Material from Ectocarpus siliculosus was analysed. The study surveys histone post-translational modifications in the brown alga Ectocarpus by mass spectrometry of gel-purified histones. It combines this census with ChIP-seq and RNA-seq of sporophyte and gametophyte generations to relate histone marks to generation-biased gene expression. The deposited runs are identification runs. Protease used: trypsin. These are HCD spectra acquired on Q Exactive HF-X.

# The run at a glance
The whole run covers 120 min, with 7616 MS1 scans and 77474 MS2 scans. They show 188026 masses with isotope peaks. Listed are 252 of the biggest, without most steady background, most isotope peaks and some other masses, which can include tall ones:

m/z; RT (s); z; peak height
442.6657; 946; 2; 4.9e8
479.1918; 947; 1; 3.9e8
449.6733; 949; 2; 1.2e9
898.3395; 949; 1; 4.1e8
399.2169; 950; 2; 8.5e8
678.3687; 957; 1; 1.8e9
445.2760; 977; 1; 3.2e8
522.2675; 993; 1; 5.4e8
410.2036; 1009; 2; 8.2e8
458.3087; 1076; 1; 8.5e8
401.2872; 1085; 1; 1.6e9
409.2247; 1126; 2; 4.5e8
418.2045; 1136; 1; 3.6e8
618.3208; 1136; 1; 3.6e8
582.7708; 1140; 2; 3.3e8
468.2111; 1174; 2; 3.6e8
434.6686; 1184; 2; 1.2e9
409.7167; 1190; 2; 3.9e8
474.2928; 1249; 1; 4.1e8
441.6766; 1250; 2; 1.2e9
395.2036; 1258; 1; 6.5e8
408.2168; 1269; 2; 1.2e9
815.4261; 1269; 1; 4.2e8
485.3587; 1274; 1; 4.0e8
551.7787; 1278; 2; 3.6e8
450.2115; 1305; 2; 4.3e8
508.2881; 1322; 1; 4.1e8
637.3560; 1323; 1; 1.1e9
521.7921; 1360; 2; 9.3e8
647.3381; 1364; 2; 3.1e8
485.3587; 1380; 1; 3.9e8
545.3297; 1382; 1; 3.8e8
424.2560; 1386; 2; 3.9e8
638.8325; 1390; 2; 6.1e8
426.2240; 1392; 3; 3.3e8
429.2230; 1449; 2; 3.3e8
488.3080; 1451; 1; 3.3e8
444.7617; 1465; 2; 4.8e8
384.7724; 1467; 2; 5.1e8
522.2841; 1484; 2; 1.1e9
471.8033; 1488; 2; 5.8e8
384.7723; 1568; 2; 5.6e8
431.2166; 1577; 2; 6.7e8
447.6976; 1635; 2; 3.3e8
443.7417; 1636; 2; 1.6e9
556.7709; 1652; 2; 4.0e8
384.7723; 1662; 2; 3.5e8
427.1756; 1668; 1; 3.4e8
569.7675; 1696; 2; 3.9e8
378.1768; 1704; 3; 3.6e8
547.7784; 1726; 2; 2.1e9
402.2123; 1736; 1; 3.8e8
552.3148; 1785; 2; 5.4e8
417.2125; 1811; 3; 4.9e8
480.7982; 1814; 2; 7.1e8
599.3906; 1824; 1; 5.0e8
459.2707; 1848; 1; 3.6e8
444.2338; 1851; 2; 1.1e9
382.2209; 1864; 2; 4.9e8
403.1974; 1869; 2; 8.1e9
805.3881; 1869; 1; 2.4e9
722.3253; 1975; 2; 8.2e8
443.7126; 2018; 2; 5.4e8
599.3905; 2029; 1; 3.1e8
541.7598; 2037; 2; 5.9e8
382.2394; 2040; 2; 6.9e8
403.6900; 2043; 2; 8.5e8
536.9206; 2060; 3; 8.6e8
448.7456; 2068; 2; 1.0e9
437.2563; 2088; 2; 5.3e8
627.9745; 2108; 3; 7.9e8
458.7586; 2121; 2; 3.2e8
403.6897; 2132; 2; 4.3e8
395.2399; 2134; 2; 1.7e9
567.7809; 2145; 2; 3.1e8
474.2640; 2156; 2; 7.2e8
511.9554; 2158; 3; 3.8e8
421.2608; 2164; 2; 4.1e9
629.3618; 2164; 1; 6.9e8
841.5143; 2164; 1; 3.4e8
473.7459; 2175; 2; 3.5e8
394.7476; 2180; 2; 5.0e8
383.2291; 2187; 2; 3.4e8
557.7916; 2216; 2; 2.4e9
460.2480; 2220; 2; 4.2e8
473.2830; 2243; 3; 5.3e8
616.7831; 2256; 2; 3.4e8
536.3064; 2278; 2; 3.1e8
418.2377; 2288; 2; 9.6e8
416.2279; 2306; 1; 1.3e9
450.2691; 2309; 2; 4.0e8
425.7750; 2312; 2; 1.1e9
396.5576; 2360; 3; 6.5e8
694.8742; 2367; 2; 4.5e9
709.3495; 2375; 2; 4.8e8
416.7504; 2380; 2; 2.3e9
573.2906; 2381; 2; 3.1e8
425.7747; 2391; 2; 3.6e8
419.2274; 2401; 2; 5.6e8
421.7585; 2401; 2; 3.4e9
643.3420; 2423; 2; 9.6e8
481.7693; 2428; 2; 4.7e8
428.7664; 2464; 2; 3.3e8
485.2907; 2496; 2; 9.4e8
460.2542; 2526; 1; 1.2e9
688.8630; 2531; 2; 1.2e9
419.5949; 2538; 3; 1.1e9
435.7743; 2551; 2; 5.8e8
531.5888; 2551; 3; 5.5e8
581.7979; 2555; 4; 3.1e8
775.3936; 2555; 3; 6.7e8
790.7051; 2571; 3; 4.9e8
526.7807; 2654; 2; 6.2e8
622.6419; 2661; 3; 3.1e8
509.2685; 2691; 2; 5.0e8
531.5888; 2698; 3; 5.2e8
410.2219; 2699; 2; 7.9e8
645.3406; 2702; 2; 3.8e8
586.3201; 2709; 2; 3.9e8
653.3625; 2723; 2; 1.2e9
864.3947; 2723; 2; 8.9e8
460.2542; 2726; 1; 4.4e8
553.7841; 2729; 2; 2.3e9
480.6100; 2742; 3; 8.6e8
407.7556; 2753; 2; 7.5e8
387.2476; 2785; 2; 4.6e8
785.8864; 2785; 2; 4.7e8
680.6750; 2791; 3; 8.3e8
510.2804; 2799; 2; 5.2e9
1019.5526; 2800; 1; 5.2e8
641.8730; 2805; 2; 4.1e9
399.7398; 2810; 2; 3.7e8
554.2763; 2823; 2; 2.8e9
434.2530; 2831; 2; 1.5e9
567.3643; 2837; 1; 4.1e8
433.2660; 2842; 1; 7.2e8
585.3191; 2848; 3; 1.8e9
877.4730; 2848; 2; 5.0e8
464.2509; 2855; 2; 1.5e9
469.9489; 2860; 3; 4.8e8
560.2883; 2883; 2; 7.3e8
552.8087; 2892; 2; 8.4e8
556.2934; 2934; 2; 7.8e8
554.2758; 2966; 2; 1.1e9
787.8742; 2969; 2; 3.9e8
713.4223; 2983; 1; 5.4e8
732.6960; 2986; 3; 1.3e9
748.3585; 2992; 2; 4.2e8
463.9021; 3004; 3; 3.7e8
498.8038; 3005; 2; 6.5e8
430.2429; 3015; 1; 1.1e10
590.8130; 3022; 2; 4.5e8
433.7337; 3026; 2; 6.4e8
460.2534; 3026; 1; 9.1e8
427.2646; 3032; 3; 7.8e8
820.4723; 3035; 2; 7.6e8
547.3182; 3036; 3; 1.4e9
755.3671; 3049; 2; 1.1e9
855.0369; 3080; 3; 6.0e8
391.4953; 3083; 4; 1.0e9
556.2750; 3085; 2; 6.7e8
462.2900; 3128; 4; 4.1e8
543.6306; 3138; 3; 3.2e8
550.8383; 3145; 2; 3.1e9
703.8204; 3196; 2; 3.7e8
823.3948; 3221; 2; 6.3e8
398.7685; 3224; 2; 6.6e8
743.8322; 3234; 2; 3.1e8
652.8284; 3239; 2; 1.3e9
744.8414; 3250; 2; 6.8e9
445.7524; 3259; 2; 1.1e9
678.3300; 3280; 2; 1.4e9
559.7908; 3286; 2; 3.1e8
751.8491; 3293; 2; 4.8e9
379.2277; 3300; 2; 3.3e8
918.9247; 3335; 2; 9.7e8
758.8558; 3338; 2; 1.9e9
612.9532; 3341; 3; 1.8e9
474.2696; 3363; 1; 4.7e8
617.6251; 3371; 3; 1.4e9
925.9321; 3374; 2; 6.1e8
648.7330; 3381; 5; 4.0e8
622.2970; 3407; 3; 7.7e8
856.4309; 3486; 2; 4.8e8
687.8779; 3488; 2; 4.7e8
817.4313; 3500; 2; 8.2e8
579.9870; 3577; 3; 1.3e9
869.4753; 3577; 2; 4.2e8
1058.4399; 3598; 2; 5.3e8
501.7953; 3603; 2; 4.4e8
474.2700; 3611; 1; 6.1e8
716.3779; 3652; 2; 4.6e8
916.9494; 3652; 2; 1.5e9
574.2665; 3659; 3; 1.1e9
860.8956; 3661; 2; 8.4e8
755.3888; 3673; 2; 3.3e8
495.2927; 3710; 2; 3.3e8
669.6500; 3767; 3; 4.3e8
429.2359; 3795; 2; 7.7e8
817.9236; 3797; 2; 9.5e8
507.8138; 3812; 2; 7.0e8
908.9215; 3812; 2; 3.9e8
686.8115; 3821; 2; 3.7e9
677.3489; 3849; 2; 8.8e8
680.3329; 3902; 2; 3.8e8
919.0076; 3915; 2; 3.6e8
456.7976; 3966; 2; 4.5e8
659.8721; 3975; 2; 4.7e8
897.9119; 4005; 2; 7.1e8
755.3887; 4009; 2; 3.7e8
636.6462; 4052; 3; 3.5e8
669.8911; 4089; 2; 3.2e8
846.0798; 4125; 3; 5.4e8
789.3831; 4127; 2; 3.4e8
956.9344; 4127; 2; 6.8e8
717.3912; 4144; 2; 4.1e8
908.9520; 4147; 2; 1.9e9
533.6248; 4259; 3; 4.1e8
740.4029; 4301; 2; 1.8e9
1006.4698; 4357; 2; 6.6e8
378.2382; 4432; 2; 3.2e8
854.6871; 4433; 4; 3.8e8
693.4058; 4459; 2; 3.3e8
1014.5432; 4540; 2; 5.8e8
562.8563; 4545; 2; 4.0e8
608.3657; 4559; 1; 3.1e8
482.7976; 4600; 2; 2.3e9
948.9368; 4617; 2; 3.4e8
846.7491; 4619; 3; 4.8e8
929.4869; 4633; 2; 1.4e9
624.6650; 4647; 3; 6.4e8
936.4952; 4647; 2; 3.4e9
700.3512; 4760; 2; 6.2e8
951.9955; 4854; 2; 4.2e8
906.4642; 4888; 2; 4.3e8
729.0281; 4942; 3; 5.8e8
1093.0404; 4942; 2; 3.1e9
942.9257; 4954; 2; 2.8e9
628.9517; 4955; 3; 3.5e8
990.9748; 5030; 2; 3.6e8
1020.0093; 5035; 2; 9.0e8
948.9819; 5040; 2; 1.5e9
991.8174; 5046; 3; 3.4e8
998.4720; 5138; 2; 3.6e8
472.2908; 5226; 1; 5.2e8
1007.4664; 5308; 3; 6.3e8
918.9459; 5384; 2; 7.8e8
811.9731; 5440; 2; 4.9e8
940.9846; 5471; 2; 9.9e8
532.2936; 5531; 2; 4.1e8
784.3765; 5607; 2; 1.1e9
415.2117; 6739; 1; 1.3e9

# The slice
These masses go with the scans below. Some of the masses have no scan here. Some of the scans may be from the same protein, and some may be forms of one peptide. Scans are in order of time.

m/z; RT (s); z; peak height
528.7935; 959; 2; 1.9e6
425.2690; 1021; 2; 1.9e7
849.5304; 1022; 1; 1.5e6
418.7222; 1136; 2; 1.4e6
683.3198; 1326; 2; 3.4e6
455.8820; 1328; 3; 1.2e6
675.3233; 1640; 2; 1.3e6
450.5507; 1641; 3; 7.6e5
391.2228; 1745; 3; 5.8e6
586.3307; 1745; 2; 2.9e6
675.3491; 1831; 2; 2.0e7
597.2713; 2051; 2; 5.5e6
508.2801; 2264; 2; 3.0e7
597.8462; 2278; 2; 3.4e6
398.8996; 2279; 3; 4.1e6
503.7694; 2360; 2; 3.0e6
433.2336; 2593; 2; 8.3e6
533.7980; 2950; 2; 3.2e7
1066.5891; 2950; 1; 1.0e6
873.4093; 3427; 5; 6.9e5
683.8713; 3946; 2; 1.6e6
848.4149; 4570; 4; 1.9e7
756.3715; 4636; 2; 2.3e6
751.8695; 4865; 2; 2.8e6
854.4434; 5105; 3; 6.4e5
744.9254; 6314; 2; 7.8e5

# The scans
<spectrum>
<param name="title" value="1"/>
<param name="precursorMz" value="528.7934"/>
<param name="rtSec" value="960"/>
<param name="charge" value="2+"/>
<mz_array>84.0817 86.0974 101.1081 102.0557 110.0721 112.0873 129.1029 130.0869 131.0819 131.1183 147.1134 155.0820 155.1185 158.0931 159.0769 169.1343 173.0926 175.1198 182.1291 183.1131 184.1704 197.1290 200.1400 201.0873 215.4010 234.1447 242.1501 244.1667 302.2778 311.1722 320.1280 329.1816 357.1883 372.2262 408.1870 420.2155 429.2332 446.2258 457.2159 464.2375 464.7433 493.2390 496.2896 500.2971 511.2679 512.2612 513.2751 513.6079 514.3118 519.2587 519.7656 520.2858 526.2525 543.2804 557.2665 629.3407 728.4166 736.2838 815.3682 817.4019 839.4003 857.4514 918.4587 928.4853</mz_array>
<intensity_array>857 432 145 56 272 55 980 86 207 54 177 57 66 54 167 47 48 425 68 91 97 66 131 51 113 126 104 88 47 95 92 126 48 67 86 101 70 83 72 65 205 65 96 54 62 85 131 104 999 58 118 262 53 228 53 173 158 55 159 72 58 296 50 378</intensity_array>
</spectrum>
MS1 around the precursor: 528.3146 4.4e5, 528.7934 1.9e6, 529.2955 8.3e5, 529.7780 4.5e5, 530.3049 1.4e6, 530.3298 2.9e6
Fragment ions:
| m/z | ion |
|---|---|
| 175.1198 | y1+ +R |
| 514.3118 | y4+ +PNK |
| 629.3407 | y5+ +D |
| 728.4166 | y6+ +V |
| 857.4514 | y7+ +E |
| 429.2332 | y7++ |
| 928.4853 | y8+ +A |
| 464.7433 | y8++ |
| 200.1400 | b2+ +KA |
| 329.1816 | b3+ +E |
| 543.2804 | b5+ +VD |
| 158.0931 | y1-NH3+ |
| 182.1291 | b2-H2O+ |
| 183.1131 | b2-NH3+ |
| 311.1722 | b3-H2O+ |
| 526.2525 | b5-NH3+ |
| 101.1081 | a1+ |
| 520.2858 | parent-NH3++ |
| 173.0926 | internal AE-CO |
| 201.0873 | internal AE |
| 84.0817 | immonium K-NH3 |
| 102.0557 | immonium E |
| 112.0873 | immonium R-NH3 |
Best candidate: KAEVDPNKR (0.99)

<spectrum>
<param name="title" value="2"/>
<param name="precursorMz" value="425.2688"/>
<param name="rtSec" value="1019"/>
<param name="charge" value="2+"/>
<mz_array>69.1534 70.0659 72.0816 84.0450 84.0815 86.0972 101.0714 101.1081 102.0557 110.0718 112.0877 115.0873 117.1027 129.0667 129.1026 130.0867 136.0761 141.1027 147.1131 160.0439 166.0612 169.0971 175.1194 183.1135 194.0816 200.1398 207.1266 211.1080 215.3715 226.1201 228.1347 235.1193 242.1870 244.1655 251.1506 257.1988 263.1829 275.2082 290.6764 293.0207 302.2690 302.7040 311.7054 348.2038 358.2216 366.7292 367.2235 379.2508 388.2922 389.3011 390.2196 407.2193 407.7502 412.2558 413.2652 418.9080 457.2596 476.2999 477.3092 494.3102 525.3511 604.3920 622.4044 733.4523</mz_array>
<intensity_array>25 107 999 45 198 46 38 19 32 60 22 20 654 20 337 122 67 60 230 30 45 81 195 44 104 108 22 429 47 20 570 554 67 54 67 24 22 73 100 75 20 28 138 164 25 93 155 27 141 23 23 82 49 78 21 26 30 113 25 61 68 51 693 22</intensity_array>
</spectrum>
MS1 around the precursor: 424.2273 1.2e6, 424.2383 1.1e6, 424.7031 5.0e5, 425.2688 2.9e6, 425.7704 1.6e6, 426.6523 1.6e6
Fragment ions:
| m/z | ion |
|---|---|
| 147.1131 | y1+ +K |
| 275.2082 | y2+ +K |
| 388.2922 | y3+ +L |
| 525.3511 | y4+ +H |
| 263.1829 | y4++ |
| 622.4044 | y5+ +P |
| 311.7054 | y5++ |
| 228.1347 | b2+ +VQ |
| 129.1026 | y1-H2O+ |
| 130.0867 | y1-NH3+ |
| 257.1988 | y2-H2O+ |
| 367.2235 | y6-NH3++ |
| 211.1080 | b2-NH3+ |
| 200.1398 | a2+ |
| 226.1201 | internal QP |
| 235.1193 | internal PH |
| 242.1870 | internal LK |
| 251.1506 | internal HL |
| 348.2038 | internal PHL |
| 476.2999 | internal PHLK |
| 70.0659 | immonium P |
| 72.0816 | immonium V |
| 84.0450 | immonium Q-NH3 |
| 84.0815 | immonium K-NH3 |
| 86.0972 | immonium L/I |
| 101.0714 | immonium Q |
| 101.1081 | immonium K |
| 110.0718 | immonium H |
Best candidate: VQPHLKK (0.95)

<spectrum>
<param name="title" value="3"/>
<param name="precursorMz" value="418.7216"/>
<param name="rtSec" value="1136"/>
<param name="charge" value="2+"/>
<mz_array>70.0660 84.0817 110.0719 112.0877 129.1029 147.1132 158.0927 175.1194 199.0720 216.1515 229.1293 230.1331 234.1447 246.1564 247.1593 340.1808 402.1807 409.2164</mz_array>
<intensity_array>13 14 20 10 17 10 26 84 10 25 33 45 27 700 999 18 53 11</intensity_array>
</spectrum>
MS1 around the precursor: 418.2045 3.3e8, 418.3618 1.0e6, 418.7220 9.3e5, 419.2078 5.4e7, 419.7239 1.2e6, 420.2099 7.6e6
Fragment ions: -
Best candidate: unknown

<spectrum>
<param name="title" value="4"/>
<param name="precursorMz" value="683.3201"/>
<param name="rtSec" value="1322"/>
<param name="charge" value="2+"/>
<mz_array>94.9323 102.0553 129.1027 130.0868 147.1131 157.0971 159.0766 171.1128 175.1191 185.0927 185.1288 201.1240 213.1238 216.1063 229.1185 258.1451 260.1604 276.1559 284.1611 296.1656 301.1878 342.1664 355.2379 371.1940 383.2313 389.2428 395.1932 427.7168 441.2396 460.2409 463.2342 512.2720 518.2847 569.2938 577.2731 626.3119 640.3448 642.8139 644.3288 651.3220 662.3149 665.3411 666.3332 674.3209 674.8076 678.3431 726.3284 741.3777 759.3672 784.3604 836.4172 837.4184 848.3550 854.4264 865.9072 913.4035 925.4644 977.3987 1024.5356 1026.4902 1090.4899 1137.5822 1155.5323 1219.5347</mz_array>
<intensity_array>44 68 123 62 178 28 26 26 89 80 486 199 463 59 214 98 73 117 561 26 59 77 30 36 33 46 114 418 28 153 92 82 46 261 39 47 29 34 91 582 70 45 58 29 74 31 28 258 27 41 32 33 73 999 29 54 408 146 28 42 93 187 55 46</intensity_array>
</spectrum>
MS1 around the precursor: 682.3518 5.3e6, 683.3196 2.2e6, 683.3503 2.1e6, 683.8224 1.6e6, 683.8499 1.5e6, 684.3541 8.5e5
Fragment ions:
| m/z | ion |
|---|---|
| 147.1131 | y1+ +K |
| 276.1559 | y2+ +E |
| 389.2428 | y3+ +I |
| 518.2847 | y4+ +E |
| 848.3550 | b8+ |
| 977.3987 | b9+ +E |
| 1090.4899 | b10+ +I |
| 1219.5347 | b11+ +E |
| 129.1027 | y1-H2O+ |
| 130.0868 | y1-NH3+ |
| 258.1451 | y2-H2O+ |
| 784.3604 | b8-CH4SO+ |
| 913.4035 | b9-CH4SO+ |
| 1026.4902 | b10-CH4SO+ |
| 1155.5323 | b11-CH4SO+ |
| 651.3220 | parent-CH4SO++ |
| 674.3209 | parent-H2O++ |
| 674.8076 | parent-NH3++ |
| 102.0553 | immonium E |
Best candidate: RAGEM[Oxidation]TADEIEK (0.90)

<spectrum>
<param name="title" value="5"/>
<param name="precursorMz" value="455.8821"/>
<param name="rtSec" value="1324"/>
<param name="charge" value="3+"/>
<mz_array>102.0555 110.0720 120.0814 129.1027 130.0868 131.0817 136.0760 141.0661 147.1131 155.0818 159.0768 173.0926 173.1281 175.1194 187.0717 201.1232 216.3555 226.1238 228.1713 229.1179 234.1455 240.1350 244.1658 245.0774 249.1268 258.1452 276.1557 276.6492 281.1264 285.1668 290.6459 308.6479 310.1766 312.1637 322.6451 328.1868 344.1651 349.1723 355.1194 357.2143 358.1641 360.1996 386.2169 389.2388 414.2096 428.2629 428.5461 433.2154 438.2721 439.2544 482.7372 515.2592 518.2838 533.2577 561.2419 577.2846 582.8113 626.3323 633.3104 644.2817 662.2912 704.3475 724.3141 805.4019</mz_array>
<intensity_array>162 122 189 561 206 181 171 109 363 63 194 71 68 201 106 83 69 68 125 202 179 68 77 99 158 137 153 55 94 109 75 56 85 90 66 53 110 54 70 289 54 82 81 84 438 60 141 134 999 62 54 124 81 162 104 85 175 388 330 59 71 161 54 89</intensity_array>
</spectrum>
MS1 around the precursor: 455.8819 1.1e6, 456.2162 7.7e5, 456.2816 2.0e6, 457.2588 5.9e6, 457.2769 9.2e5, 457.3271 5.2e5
Same neutral mass as scan 4, in a different charge state and at about the same time. The peaks in common include that scan's y1+, y2+, y3+ and y4+.
Fragment ions:
| m/z | ion |
|---|---|
| 147.1131 | y1+ +K |
| 276.1557 | y2+ +E |
| 389.2388 | y3+ +I |
| 518.2838 | y4+ +E |
| 633.3104 | y5+ +D |
| 704.3475 | y6+ +A |
| 805.4019 | y7+ +T |
| 285.1668 | b3+ +RAG |
| 414.2096 | b4+ +E |
| 561.2419 | b5+ +M[Oxidation] |
| 281.1264 | b5++ |
| 662.2912 | b6+ +T |
| 129.1027 | y1-H2O+ |
| 130.0868 | y1-NH3+ |
| 258.1452 | y2-H2O+ |
| 308.6479 | y5-NH3++ |
| 344.1651 | y6-NH3++ |
| 644.2817 | b6-H2O+ |
| 322.6451 | b6-H2O++ |
| 358.1641 | b7-H2O++ |
| 386.2169 | a4+ |
| 102.0555 | immonium E |
Best candidate: RAGEM[Oxidation]TADEIEK (0.99)

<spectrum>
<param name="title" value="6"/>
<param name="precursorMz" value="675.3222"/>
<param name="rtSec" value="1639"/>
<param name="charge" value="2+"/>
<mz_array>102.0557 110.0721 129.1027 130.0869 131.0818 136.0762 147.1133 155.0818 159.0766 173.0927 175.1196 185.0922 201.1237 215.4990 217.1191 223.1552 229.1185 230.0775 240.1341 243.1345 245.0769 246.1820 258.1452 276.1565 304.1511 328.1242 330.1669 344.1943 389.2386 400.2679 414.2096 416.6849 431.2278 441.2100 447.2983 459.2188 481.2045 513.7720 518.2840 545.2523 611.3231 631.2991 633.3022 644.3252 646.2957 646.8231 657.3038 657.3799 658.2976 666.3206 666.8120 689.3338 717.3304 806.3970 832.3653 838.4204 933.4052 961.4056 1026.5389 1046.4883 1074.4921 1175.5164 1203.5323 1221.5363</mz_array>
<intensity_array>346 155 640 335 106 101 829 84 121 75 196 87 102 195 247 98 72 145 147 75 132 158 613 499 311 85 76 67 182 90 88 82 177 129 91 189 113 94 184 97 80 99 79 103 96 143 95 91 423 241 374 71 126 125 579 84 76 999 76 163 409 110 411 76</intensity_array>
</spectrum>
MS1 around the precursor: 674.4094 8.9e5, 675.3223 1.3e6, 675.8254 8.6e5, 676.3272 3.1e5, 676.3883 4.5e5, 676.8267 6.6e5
Against scan 5, the neutral mass is about 15.99 Da lighter. The peaks in common include scan 5's b4+, y1+, y2+, y3+, y4+ and y5+. Shifted by that mass: that scan's b5+ to 545.2523, b6+ to 646.2957.
Fragment ions:
| m/z | ion |
|---|---|
| 147.1133 | y1+ +K |
| 276.1565 | y2+ +E |
| 389.2386 | y3+ +I |
| 518.2840 | y4+ +E |
| 633.3022 | y5+ +D |
| 414.2096 | b4+ |
| 545.2523 | b5+ +M |
| 646.2957 | b6+ +T |
| 717.3304 | b7+ +A |
| 832.3653 | b8+ +D |
| 416.6849 | b8++ |
| 961.4056 | b9+ +E |
| 481.2045 | b9++ |
| 1074.4921 | b10+ +I |
| 1203.5323 | b11+ +E |
| 129.1027 | y1-H2O+ |
| 130.0869 | y1-NH3+ |
| 258.1452 | y2-H2O+ |
| 1175.5164 | y11-H2O+ |
| 933.4052 | a9+ |
| 1046.4883 | a10+ |
| 666.3206 | parent-H2O++ |
| 666.8120 | parent-NH3++ |
| 155.0818 | internal TA-H2O |
| 173.0927 | internal TA |
| 243.1345 | internal EI |
| 245.0769 | internal DE |
| 102.0557 | immonium E |
Best candidate: RAGEMTADEIEK (0.99)

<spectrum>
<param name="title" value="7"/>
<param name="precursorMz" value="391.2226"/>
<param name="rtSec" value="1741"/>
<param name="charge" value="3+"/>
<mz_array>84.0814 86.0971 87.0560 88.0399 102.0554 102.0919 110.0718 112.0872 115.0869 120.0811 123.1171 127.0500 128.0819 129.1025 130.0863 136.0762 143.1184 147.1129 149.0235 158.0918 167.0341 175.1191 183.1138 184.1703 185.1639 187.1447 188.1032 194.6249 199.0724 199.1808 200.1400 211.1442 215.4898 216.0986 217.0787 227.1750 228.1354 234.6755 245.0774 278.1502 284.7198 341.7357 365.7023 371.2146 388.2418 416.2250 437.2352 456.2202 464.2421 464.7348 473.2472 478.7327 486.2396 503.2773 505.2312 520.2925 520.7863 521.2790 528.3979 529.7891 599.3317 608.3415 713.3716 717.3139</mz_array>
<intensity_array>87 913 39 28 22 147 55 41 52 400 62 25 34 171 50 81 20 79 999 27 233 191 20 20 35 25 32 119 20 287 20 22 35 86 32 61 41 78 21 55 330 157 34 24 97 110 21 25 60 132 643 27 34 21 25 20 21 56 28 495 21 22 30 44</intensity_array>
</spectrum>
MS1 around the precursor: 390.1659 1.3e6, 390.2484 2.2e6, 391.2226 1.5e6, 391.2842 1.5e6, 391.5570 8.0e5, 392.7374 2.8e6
Fragment ions:
| m/z | ion |
|---|---|
| 175.1191 | y1+ +R |
| 388.2418 | y3+ +GR |
| 194.6249 | y3++ |
| 365.7023 | y6++ +NID |
| 416.2250 | y7++ +T |
| 473.2472 | y8++ +N |
| 529.7891 | y9++ +L |
| 227.1750 | b2+ +IL |
| 158.0918 | y1-NH3+ |
| 371.2146 | y3-NH3+ |
| 486.2396 | y4-NH3+ |
| 599.3317 | y5-NH3+ |
| 713.3716 | y6-NH3+ |
| 464.2421 | y8-H2O++ |
| 464.7348 | y8-NH3++ |
| 520.7863 | y9-H2O++ |
| 521.2790 | y9-NH3++ |
| 199.1808 | a2+ |
| 188.1032 | internal NT-CO |
| 200.1400 | internal LN-CO |
| 216.0986 | internal NT |
| 228.1354 | internal LN |
| 86.0971 | immonium L/I |
| 87.0560 | immonium N |
| 88.0399 | immonium D |
| 112.0872 | immonium R-NH3 |
Best candidate: ILNTNIDGRR (0.99)

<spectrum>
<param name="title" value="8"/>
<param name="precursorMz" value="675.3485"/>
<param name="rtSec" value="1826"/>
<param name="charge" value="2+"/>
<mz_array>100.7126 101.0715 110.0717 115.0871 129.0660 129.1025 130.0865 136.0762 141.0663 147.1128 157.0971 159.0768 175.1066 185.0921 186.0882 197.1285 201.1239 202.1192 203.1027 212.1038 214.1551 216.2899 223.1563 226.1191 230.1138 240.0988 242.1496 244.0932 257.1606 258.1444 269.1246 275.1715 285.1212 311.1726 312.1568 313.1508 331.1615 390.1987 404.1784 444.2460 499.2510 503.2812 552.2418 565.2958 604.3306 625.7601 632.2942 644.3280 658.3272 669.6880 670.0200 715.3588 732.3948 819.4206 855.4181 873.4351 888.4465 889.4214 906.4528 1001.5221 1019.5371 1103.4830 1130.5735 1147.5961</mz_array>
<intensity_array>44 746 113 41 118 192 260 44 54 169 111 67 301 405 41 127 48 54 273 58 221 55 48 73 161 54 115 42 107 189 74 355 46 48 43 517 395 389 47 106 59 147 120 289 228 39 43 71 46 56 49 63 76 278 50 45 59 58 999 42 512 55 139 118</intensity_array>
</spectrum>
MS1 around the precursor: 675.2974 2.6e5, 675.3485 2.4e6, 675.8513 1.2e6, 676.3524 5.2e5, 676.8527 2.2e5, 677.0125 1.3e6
Fragment ions:
| m/z | ion |
|---|---|
| 147.1128 | y1+ +K |
| 275.1715 | y2+ +Q |
| 390.1987 | y3+ +D |
| 503.2812 | y4+ +I |
| 604.3306 | y5+ +T |
| 732.3948 | y6+ +Q |
| 819.4206 | y7+ +S |
| 906.4528 | y8+ +S |
| 1019.5371 | y9+ +I |
| 1147.5961 | y10+ +Q |
| 203.1027 | b2+ +TT |
| 331.1615 | b3+ +Q |
| 444.2460 | b4+ +I |
| 129.1025 | y1-H2O+ |
| 130.0865 | y1-NH3+ |
| 257.1606 | y2-H2O+ |
| 258.1444 | y2-NH3+ |
| 715.3588 | y6-NH3+ |
| 888.4465 | y8-H2O+ |
| 889.4214 | y8-NH3+ |
| 1001.5221 | y9-H2O+ |
| 1130.5735 | y10-NH3+ |
| 565.2958 | y10-H2O++ |
| 185.0921 | b2-H2O+ |
| 313.1508 | b3-H2O+ |
| 175.1066 | a2+ |
| 201.1239 | internal IS |
| 202.1192 | internal TQ-CO |
| 212.1038 | internal TQ-H2O |
| 214.1551 | internal QI-CO |
| 230.1138 | internal TQ |
| 242.1496 | internal QI |
| 244.0932 | internal DQ |
| 404.1784 | internal SSQT |
| 101.0715 | immonium Q |
Best candidate: TTQISSQTIDQK (0.99)

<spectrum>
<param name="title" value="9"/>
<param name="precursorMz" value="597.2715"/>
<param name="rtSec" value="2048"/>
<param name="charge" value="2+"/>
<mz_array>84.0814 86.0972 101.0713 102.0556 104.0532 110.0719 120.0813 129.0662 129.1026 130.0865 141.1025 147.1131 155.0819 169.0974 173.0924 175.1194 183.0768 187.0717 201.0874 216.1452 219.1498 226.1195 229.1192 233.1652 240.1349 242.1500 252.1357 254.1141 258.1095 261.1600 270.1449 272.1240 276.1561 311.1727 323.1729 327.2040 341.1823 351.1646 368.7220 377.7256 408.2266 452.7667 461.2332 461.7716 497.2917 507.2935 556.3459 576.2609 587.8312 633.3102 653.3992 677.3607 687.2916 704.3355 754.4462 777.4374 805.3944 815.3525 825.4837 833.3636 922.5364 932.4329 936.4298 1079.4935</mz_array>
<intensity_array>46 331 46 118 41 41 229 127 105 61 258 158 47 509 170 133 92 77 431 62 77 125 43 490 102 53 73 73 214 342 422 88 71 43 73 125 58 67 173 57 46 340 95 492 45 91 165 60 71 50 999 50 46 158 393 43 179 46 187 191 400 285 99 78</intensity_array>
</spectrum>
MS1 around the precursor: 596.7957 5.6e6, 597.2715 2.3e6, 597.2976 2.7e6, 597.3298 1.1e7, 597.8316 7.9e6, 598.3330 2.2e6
Relative to scan 6, the neutral mass is about 156.10 Da lighter. Recurring here: that scan's y1+, y2+ and y5+. Shifted by that mass: that scan's b4+ to 258.1095 (b3+ here).
Fragment ions:
| m/z | ion |
|---|---|
| 147.1131 | y1+ +K |
| 276.1561 | y2+ +E |
| 633.3102 | y5+ +DEI |
| 805.3944 | y7+ +TA |
| 936.4298 | y8+ +M |
| 129.0662 | b2+ +AG |
| 258.1095 | b3+ +E |
| 129.1026 | y1-H2O+ |
| 130.0865 | y1-NH3+ |
| 101.0713 | a2+ |
| 84.0814 | immonium K-NH3 |
| 86.0972 | immonium L/I |
| 102.0556 | immonium E |
| 104.0532 | immonium M |
Best candidate: AGEMTADEIEK (0.90)
Probable co-eluting peptide: IFVEQDGQEK (2+, m/z 596.80): b2+ 261.1600, y4+ 461.2332, y5+ 576.2609, y7+ 833.3636, y8+ 932.4329

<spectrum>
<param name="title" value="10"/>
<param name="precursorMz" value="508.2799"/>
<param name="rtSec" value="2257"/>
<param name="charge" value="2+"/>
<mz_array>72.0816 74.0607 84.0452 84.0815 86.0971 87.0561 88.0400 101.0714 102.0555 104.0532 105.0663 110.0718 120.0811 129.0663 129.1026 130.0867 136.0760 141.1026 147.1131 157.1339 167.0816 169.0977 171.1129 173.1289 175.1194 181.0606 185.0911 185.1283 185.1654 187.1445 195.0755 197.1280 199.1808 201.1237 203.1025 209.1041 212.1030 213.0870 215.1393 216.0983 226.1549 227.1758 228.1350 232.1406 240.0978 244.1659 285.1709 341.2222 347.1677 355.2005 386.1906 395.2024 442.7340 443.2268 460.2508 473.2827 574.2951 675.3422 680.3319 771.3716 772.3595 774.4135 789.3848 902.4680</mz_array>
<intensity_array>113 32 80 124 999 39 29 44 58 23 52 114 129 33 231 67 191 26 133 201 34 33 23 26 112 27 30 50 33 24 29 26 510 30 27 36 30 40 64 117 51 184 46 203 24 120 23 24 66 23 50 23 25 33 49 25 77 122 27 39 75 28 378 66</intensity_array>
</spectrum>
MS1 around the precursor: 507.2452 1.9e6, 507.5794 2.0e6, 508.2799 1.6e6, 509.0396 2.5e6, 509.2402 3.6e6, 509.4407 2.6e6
Relative to scan 7, the neutral mass is about 156.10 Da lighter. Recurring here: that scan's b2+ and y1+. Shifted by that mass: that scan's y3+ to 232.1406 (y2+ here).
Fragment ions:
| m/z | ion |
|---|---|
| 175.1194 | y1+ +R |
| 232.1406 | y2+ +G |
| 347.1677 | y3+ +D |
| 460.2508 | y4+ +I |
| 574.2951 | y5+ +N |
| 675.3422 | y6+ +T |
| 789.3848 | y7+ +N |
| 902.4680 | y8+ +L |
| 227.1758 | b2+ +IL |
| 341.2222 | b3+ +N |
| 443.2268 | y4-NH3+ |
| 771.3716 | y7-H2O+ |
| 772.3595 | y7-NH3+ |
| 386.1906 | y7-H2O++ |
| 442.7340 | y8-H2O++ |
| 199.1808 | a2+ |
| 216.0983 | internal NT |
| 228.1350 | internal LN |
| 74.0607 | immonium T |
| 86.0971 | immonium L/I |
| 87.0561 | immonium N |
| 88.0400 | immonium D |
Best candidate: ILNTNIDGR (0.99)

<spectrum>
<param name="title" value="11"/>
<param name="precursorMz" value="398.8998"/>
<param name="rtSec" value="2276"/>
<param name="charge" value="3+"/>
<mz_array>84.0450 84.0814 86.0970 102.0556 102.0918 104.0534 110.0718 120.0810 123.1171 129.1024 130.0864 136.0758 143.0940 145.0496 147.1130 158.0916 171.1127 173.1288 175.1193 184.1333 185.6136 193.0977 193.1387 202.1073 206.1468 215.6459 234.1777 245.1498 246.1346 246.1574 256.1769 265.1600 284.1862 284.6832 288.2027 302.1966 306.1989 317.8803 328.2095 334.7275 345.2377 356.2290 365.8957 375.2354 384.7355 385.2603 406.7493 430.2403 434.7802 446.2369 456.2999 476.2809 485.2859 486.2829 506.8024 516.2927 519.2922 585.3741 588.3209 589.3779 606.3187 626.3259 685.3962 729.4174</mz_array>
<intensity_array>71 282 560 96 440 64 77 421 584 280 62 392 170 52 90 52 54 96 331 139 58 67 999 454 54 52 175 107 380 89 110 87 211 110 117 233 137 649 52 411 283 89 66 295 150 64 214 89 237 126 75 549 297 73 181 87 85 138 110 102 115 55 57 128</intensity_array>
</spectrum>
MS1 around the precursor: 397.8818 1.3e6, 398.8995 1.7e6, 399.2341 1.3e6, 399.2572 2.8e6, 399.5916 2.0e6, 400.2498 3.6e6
Fragment ions:
| m/z | ion |
|---|---|
| 175.1193 | y1+ +R |
| 288.2027 | y2+ +I |
| 375.2354 | y3+ +S |
| 476.2809 | y4+ +T |
| 356.2290 | b3+ +KVQ |
| 519.2922 | b4+ +Y |
| 606.3187 | b5+ +S |
| 158.0916 | y1-NH3+ |
| 588.3209 | b5-H2O+ |
| 84.0450 | immonium Q-NH3 |
| 84.0814 | immonium K-NH3 |
| 86.0970 | immonium L/I |
| 136.0758 | immonium Y |
Best candidate: KVQYSLTSIR (0.99)

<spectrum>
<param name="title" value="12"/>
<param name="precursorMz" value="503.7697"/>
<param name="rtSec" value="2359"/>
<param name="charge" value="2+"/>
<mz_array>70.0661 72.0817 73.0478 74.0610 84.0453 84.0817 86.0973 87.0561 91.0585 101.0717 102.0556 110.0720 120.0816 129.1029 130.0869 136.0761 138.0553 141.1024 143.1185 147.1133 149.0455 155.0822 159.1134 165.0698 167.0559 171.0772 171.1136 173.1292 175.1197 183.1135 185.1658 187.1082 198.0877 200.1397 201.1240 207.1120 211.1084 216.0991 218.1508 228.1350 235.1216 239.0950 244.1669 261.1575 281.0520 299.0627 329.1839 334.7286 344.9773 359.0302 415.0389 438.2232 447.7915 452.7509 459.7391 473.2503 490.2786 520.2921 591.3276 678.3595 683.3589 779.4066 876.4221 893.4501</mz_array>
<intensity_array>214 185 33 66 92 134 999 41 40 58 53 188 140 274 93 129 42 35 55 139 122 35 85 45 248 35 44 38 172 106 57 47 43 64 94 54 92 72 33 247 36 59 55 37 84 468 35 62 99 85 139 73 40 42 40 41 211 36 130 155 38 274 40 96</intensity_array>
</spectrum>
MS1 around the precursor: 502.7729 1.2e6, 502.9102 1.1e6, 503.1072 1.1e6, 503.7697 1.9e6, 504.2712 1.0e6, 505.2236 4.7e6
Fragment ions:
| m/z | ion |
|---|---|
| 175.1197 | y1+ +R |
| 490.2786 | y4+ +PFA |
| 591.3276 | y5+ +T |
| 678.3595 | y6+ +S |
| 779.4066 | y7+ +T |
| 893.4501 | y8+ +N |
| 228.1350 | b2+ +IN |
| 329.1839 | b3+ +T |
| 473.2503 | y4-NH3+ |
| 876.4221 | y8-NH3+ |
| 438.2232 | y8-H2O++ |
| 211.1084 | b2-NH3+ |
| 200.1397 | a2+ |
| 198.0877 | internal NT-H2O |
| 216.0991 | internal NT |
| 70.0661 | immonium P |
| 74.0610 | immonium T |
| 86.0973 | immonium L/I |
| 87.0561 | immonium N |
| 120.0816 | immonium F |
Best candidate: INTSTPFAR (0.99)

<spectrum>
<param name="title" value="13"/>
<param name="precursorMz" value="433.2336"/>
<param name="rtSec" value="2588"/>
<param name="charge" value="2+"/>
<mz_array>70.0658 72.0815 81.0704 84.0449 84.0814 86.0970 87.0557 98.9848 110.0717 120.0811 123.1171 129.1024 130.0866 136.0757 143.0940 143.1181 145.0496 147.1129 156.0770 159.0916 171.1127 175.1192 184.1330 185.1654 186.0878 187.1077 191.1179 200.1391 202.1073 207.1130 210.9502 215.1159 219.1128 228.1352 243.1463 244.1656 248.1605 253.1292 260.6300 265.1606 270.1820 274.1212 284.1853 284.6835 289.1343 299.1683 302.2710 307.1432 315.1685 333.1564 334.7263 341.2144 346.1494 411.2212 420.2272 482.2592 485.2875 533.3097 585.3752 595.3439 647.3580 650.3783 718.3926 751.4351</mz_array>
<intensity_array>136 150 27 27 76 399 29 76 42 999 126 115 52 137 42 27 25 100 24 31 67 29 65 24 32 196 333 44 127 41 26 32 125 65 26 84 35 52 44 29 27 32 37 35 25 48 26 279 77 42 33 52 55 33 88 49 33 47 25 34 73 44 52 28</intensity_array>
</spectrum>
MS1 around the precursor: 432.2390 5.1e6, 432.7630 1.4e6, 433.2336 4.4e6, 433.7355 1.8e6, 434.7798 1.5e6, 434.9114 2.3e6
Fragment ions:
| m/z | ion |
|---|---|
| 147.1129 | y1+ +K |
| 307.1432 | y2+ +C[Carbamidomethyl] |
| 420.2272 | y3+ +I |
| 533.3097 | y4+ +L |
| 647.3580 | y5+ +N |
| 718.3926 | y6+ +A |
| 219.1128 | b2+ +FA |
| 333.1564 | b3+ +N |
| 129.1024 | y1-H2O+ |
| 130.0866 | y1-NH3+ |
| 289.1343 | y2-H2O+ |
| 191.1179 | a2+ |
| 186.0878 | internal AN |
| 200.1391 | internal NL-CO |
| 228.1352 | internal NL |
| 274.1212 | internal IC[Carbamidomethyl] |
| 84.0814 | immonium K-NH3 |
| 86.0970 | immonium L/I |
| 87.0557 | immonium N |
| 120.0811 | immonium F |
Best candidate: FANLIC[Carbamidomethyl]K (0.99)
Probable co-eluting peptide: LGVIAYTK (2+, m/z 432.76): b2+ 171.1127, y2+ 248.1605, b3+ 270.1820, y3+ 411.2212, y4+ 482.2592, y5+ 595.3439, y7+ 751.4351

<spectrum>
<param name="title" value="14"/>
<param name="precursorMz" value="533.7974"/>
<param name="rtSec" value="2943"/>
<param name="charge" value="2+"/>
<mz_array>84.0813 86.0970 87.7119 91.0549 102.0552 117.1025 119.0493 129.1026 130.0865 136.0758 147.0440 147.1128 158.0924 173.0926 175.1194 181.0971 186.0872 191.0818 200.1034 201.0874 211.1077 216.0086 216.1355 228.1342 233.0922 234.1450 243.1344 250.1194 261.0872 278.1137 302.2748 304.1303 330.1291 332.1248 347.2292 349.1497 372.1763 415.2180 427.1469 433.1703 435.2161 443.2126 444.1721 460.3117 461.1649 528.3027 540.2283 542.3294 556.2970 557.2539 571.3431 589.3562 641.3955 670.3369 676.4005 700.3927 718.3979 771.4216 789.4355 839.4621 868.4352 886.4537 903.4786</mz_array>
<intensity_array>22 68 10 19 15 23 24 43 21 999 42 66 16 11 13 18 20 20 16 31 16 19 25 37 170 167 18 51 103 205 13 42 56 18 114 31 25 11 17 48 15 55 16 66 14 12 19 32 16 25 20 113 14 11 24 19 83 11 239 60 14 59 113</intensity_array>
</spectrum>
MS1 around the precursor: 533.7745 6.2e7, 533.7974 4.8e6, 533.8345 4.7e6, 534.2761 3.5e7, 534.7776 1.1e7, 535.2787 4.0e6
Fragment ions:
| m/z | ion |
|---|---|
| 175.1194 | y1+ +R |
| 676.4005 | y6+ |
| 839.4621 | y7+ +Y |
| 228.1342 | b2+ +VQ |
| 158.0924 | y1-NH3+ |
| 211.1077 | b2-NH3+ |
| 86.0970 | immonium L/I |
| 136.0758 | immonium Y |
Best candidate: VQYSLTSIR (0.95)
Probable co-eluting peptide: YNAEELLSK (2+, m/z 533.77): y1+ 147.1128, y2+ 234.1450, b2+ 278.1137, y3+ 347.2292, b3+ 349.1497, y4+ 460.3117, y5+ 589.3562, y6+ 718.3979, y7+ 789.4355, y8+ 903.4786

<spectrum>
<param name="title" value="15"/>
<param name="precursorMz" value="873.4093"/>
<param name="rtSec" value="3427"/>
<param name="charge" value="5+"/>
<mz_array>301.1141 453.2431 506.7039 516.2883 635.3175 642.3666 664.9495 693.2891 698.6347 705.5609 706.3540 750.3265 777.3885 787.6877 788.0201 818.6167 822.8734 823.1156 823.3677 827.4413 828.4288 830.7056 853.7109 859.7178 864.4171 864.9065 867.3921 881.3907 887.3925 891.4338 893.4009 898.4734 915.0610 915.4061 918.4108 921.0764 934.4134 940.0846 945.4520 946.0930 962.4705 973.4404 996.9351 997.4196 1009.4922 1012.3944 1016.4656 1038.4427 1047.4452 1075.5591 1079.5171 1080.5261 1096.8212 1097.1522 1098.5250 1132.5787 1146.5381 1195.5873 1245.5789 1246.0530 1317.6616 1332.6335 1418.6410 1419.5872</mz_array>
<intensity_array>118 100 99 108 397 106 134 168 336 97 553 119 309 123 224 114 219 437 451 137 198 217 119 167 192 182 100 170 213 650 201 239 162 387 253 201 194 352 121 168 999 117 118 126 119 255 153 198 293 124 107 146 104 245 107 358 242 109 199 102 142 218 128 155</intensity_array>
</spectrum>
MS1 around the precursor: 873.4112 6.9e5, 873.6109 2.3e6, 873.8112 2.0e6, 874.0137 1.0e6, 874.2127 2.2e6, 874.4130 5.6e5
Fragment ions: -
Best candidate: unassigned

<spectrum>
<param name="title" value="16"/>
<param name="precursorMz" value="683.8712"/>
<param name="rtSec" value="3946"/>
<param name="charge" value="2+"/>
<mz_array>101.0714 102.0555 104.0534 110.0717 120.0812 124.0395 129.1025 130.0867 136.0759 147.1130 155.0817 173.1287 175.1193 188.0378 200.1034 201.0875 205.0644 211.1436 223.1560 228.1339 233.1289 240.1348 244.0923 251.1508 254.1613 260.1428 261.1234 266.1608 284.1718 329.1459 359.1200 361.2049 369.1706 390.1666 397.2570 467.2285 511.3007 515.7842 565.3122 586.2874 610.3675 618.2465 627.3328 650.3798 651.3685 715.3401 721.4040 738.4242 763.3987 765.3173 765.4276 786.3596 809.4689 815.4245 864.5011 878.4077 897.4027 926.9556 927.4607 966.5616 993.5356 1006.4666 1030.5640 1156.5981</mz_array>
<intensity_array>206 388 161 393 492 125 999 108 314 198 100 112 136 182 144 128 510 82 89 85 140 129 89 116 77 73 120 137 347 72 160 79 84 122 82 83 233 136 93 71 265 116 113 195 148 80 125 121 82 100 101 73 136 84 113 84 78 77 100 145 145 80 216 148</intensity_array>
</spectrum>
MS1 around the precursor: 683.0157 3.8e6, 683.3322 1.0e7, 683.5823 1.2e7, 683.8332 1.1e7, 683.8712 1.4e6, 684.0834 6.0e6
Fragment ions:
| m/z | ion |
|---|---|
| 175.1193 | y1+ +R |
| 565.3122 | y5+ |
| 765.4276 | y7+ +TV |
| 864.5011 | y8+ +V |
| 993.5356 | y9+ +E |
| 1156.5981 | y10+ +Y |
| 627.3328 | y11++ +P |
| 211.1436 | b2+ +IP |
| 102.0555 | immonium E |
| 136.0759 | immonium Y |
Best candidate: IPYEVTVGYGLR (0.90)
Probable co-eluting peptide: MKDQDFLGAAEKEAEEEAQVNLHK (4+, m/z 683.33): y1+ 147.1130, b2+ 260.1428, y2+ 284.1718, y3+ 397.2570, y4+ 511.3007, y5+ 610.3675, y6+ 738.4242, y7+ 809.4689, b7+ 878.4077, b9+ 1006.4666

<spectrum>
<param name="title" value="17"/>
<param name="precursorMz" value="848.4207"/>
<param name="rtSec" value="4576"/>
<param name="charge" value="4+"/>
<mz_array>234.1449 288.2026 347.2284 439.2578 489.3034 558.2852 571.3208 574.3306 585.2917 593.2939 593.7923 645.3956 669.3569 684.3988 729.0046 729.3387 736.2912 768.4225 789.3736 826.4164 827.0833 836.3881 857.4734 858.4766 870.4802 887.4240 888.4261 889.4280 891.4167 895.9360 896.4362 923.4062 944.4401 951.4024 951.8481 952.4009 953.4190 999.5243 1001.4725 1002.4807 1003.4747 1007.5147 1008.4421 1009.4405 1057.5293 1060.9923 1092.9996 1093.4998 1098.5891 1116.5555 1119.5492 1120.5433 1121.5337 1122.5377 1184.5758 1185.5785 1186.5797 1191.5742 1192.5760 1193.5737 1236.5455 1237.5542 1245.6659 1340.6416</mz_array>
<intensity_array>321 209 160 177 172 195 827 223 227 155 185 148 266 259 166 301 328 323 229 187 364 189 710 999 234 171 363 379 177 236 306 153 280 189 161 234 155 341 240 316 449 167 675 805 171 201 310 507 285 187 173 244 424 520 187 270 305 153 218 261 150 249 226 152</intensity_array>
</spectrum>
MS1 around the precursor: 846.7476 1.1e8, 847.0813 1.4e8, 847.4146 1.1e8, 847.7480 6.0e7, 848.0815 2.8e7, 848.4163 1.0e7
Fragment ions: -
Best candidate: unknown
Some peaks fit a peptide that may have been co-isolated: GM[Oxidation]PTSLWVSTTQDLGDDM[Oxidation]TANLR (3+, m/z 847.72): y2+ 288.2026, y5+ 574.3306, y7+ 836.3881, b8+ 888.4261, y9+ 1008.4421, y11+ 1236.5455

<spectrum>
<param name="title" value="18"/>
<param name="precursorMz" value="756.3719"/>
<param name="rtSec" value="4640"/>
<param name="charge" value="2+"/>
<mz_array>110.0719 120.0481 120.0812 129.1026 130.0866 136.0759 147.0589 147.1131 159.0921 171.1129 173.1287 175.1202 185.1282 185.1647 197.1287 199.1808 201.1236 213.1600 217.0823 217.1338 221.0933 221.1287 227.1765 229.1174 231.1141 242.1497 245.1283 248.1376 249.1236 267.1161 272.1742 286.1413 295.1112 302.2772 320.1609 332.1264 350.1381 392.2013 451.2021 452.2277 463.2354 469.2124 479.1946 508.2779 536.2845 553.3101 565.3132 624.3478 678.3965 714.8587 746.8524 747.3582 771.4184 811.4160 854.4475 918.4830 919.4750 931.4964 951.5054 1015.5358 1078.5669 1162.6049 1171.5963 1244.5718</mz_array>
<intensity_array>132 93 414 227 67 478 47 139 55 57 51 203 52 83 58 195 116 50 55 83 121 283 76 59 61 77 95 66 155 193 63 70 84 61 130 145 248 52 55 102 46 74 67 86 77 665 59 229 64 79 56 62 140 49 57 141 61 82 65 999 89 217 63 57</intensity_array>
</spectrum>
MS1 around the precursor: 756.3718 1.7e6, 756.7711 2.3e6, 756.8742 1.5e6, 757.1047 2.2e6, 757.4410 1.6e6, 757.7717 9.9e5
Fragment ions:
| m/z | ion |
|---|---|
| 175.1202 | y1+ +R |
| 272.1742 | y2+ +P |
| 553.3101 | y5+ +PPS |
| 624.3478 | y6+ +A |
| 771.4184 | y7+ +F |
| 918.4830 | y8+ +F |
| 1015.5358 | y9+ +P |
| 508.2779 | y9++ |
| 1162.6049 | y10+ +F |
| 350.1381 | b3+ +TTM[Oxidation] |
| 536.2845 | y5-NH3+ |
| 286.1413 | b3-CH4SO+ |
| 332.1264 | b3-H2O+ |
| 479.1946 | b4-H2O+ |
| 747.3582 | parent-H2O++ |
| 217.1338 | internal FP-CO |
| 245.1283 | internal FP |
| 267.1161 | internal M[Oxidation]F-CO |
| 295.1112 | internal M[Oxidation]F |
| 463.2354 | internal PFFA |
| 120.0812 | immonium F |
Best candidate: TTM[Oxidation]FPFFAPPSPR (0.99)

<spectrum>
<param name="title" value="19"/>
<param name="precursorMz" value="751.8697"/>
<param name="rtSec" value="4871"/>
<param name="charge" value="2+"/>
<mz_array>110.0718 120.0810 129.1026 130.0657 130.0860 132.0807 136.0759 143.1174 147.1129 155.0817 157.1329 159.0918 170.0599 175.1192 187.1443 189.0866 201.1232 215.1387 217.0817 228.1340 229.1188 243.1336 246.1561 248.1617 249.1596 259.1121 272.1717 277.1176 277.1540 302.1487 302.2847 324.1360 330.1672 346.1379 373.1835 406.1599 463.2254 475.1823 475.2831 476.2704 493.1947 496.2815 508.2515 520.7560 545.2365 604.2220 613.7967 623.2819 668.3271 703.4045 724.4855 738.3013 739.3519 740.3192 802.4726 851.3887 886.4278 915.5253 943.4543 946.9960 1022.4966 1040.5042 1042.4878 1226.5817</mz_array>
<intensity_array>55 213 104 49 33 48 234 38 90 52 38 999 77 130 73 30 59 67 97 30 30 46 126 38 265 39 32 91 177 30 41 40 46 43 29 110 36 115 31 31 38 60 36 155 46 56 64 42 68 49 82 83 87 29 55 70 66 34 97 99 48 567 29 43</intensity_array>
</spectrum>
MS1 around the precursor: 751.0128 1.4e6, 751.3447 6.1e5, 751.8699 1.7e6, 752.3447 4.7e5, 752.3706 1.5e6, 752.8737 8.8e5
Fragment ions:
| m/z | ion |
|---|---|
| 147.1129 | y1+ +K |
| 248.1617 | y2+ +T |
| 496.2815 | y4+ +TF |
| 668.3271 | y6+ +GD |
| 739.3519 | y7+ +A |
| 886.4278 | y8+ +F |
| 943.4543 | y9+ +G |
| 1040.5042 | y10+ +P |
| 520.7560 | y10++ |
| 1226.5817 | y11+ +W |
| 613.7967 | y11++ |
| 277.1540 | b2+ +YL |
| 129.1026 | y1-H2O+ |
| 130.0860 | y1-NH3+ |
| 1022.4966 | y10-H2O+ |
| 249.1596 | a2+ |
| 155.0817 | internal PG |
| 189.0866 | internal DT-CO |
| 217.0817 | internal DT |
| 302.1487 | internal PGF |
| 545.2365 | internal PGFAGD |
| 120.0810 | immonium F |
| 136.0759 | immonium Y |
| 159.0918 | immonium W |
Best candidate: YLWPGFAGDTFTK (0.99)
Probable co-eluting peptide: TLADQGINQDDDLLDDFDAR (3+, m/z 750.68): y1+ 175.1192, b2+ 215.1387, y2+ 246.1561, y4+ 508.2515, y5+ 623.2819, y6+ 738.3013, y7+ 851.3887

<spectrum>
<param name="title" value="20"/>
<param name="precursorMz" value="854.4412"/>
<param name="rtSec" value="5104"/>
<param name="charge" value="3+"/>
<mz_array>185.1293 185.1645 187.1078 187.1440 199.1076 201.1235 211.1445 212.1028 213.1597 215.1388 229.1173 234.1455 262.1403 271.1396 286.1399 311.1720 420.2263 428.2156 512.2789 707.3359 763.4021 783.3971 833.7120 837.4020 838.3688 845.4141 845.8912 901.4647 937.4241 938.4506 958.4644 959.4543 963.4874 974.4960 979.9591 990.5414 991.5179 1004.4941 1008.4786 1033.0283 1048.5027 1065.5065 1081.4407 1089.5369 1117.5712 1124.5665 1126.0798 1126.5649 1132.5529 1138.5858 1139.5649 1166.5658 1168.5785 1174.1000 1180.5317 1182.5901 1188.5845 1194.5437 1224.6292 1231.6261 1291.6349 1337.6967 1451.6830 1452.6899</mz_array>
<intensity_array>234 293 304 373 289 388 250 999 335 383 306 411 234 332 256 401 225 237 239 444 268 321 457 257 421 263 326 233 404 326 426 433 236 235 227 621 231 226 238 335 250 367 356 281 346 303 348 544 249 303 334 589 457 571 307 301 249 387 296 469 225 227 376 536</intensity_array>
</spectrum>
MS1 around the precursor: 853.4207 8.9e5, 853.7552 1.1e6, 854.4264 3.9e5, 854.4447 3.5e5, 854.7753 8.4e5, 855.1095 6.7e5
Fragment ions: -
Best candidate: none found

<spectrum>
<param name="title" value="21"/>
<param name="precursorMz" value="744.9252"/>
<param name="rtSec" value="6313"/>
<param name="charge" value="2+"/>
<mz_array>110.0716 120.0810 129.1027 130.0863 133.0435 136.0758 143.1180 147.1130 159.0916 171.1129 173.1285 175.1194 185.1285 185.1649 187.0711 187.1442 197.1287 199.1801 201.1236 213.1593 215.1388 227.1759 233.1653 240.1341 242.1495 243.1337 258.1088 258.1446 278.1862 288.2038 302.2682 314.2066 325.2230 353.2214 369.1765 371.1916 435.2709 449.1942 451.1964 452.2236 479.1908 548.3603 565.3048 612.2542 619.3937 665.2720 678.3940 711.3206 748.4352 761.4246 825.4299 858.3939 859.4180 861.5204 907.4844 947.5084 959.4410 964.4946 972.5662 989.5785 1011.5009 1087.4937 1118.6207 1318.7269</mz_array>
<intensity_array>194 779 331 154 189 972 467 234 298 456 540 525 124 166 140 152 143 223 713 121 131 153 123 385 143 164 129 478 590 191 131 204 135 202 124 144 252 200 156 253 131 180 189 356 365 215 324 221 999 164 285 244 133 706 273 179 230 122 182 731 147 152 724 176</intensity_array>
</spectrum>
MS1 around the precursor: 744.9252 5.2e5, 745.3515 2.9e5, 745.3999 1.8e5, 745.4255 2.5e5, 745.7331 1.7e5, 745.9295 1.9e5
Fragment ions:
| m/z | ion |
|---|---|
| 175.1194 | y1+ +R |
| 288.2038 | y2+ +L |
| 435.2709 | y3+ +F |
| 548.3603 | y4+ +L |
| 619.3937 | y5+ +A |
| 748.4352 | y6+ +E |
| 861.5204 | y7+ +I |
| 989.5785 | y8+ +Q |
| 1118.6207 | y9+ +E |
| 1318.7269 | y11+ +SL |
| 171.1129 | b2+ +GL |
| 258.1446 | b3+ +S |
| 240.1341 | b3-H2O+ |
| 353.2214 | b4-H2O+ |
| 143.1180 | a2+ |
| 173.1285 | internal LS-CO |
| 185.1285 | internal AL |
| 201.1236 | internal LS |
| 215.1388 | internal LE-CO |
| 242.1495 | internal QI |
| 243.1337 | internal LE |
| 258.1088 | internal EQ |
| 314.2066 | internal LSL |
| 371.1916 | internal LEQ |
| 120.0810 | immonium F |
Best candidate: GLSLEQIEALFLR (0.99)

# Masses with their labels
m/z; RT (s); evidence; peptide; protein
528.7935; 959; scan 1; KAEVDPNKR; 40S ribosomal protein S18 (D8LGL2)
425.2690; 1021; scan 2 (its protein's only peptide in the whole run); VQPHLKK; DYHC14 (rests on one peptide)
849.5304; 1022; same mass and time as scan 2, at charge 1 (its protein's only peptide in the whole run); VQPHLKK; DYHC14 (rests on one peptide)
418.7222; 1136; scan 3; no label; -
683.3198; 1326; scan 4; RAGEM[Oxidation]TADEIEK; 40S ribosomal protein S18 (D8LGL2)
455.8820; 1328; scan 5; RAGEM[Oxidation]TADEIEK; 40S ribosomal protein S18 (D8LGL2)
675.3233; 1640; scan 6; RAGEMTADEIEK; 40S ribosomal protein S18 (D8LGL2)
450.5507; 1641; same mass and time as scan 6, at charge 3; RAGEMTADEIEK; 40S ribosomal protein S18 (D8LGL2)
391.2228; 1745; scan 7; ILNTNIDGRR; 40S ribosomal protein S18 (D8LGL2)
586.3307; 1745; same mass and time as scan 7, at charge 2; ILNTNIDGRR; 40S ribosomal protein S18 (D8LGL2)
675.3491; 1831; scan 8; TTQISSQTIDQK; 40S ribosomal protein S18 (D8LGL2)
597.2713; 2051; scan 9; AGEMTADEIEK; 40S ribosomal protein S18 (D8LGL2)
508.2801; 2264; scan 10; ILNTNIDGR; 40S ribosomal protein S18 (D8LGL2)
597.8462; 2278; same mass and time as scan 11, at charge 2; KVQYSLTSIR; 40S ribosomal protein S18 (D8LGL2)
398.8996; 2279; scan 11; KVQYSLTSIR; 40S ribosomal protein S18 (D8LGL2)
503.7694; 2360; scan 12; INTSTPFAR; MaoC-like domain-containing protein (D7FKH2)
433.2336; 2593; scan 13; FANLIC[Carbamidomethyl]K; 40S ribosomal protein S18 (D8LGL2)
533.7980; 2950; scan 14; VQYSLTSIR; 40S ribosomal protein S18 (D8LGL2)
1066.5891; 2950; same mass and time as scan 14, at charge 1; VQYSLTSIR; 40S ribosomal protein S18 (D8LGL2)
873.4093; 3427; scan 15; no label; -
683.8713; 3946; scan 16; IPYEVTVGYGLR; MaoC-like domain-containing protein (D7FKH2)
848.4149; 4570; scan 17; no label; -
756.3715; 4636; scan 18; TTM[Oxidation]FPFFAPPSPR; MaoC-like domain-containing protein (D7FKH2)
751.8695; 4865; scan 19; YLWPGFAGDTFTK; MaoC-like domain-containing protein (D7FKH2)
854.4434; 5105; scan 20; no label; -
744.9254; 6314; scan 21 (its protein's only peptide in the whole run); GLSLEQIEALFLR; Hexose transporter 1 (D7G0P8) (rests on one peptide)

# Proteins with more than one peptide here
- Scans 1, 4, 5, 6, 7, 8, 9, 10, 11, 13 and 14: 9 peptides of 40S ribosomal protein S18 (Esi_0174_0006, D8LGL2). These scans cover residues 55-74, 80-106 and 135-146 of its 192 residues.
- Scans 12, 16, 18 and 19: 4 peptides of MaoC-like domain-containing protein (Esi_0144_0034, D7FKH2). These scans cover residues 55-66, 79-87, 125-137 and 175-187 of its 403 residues.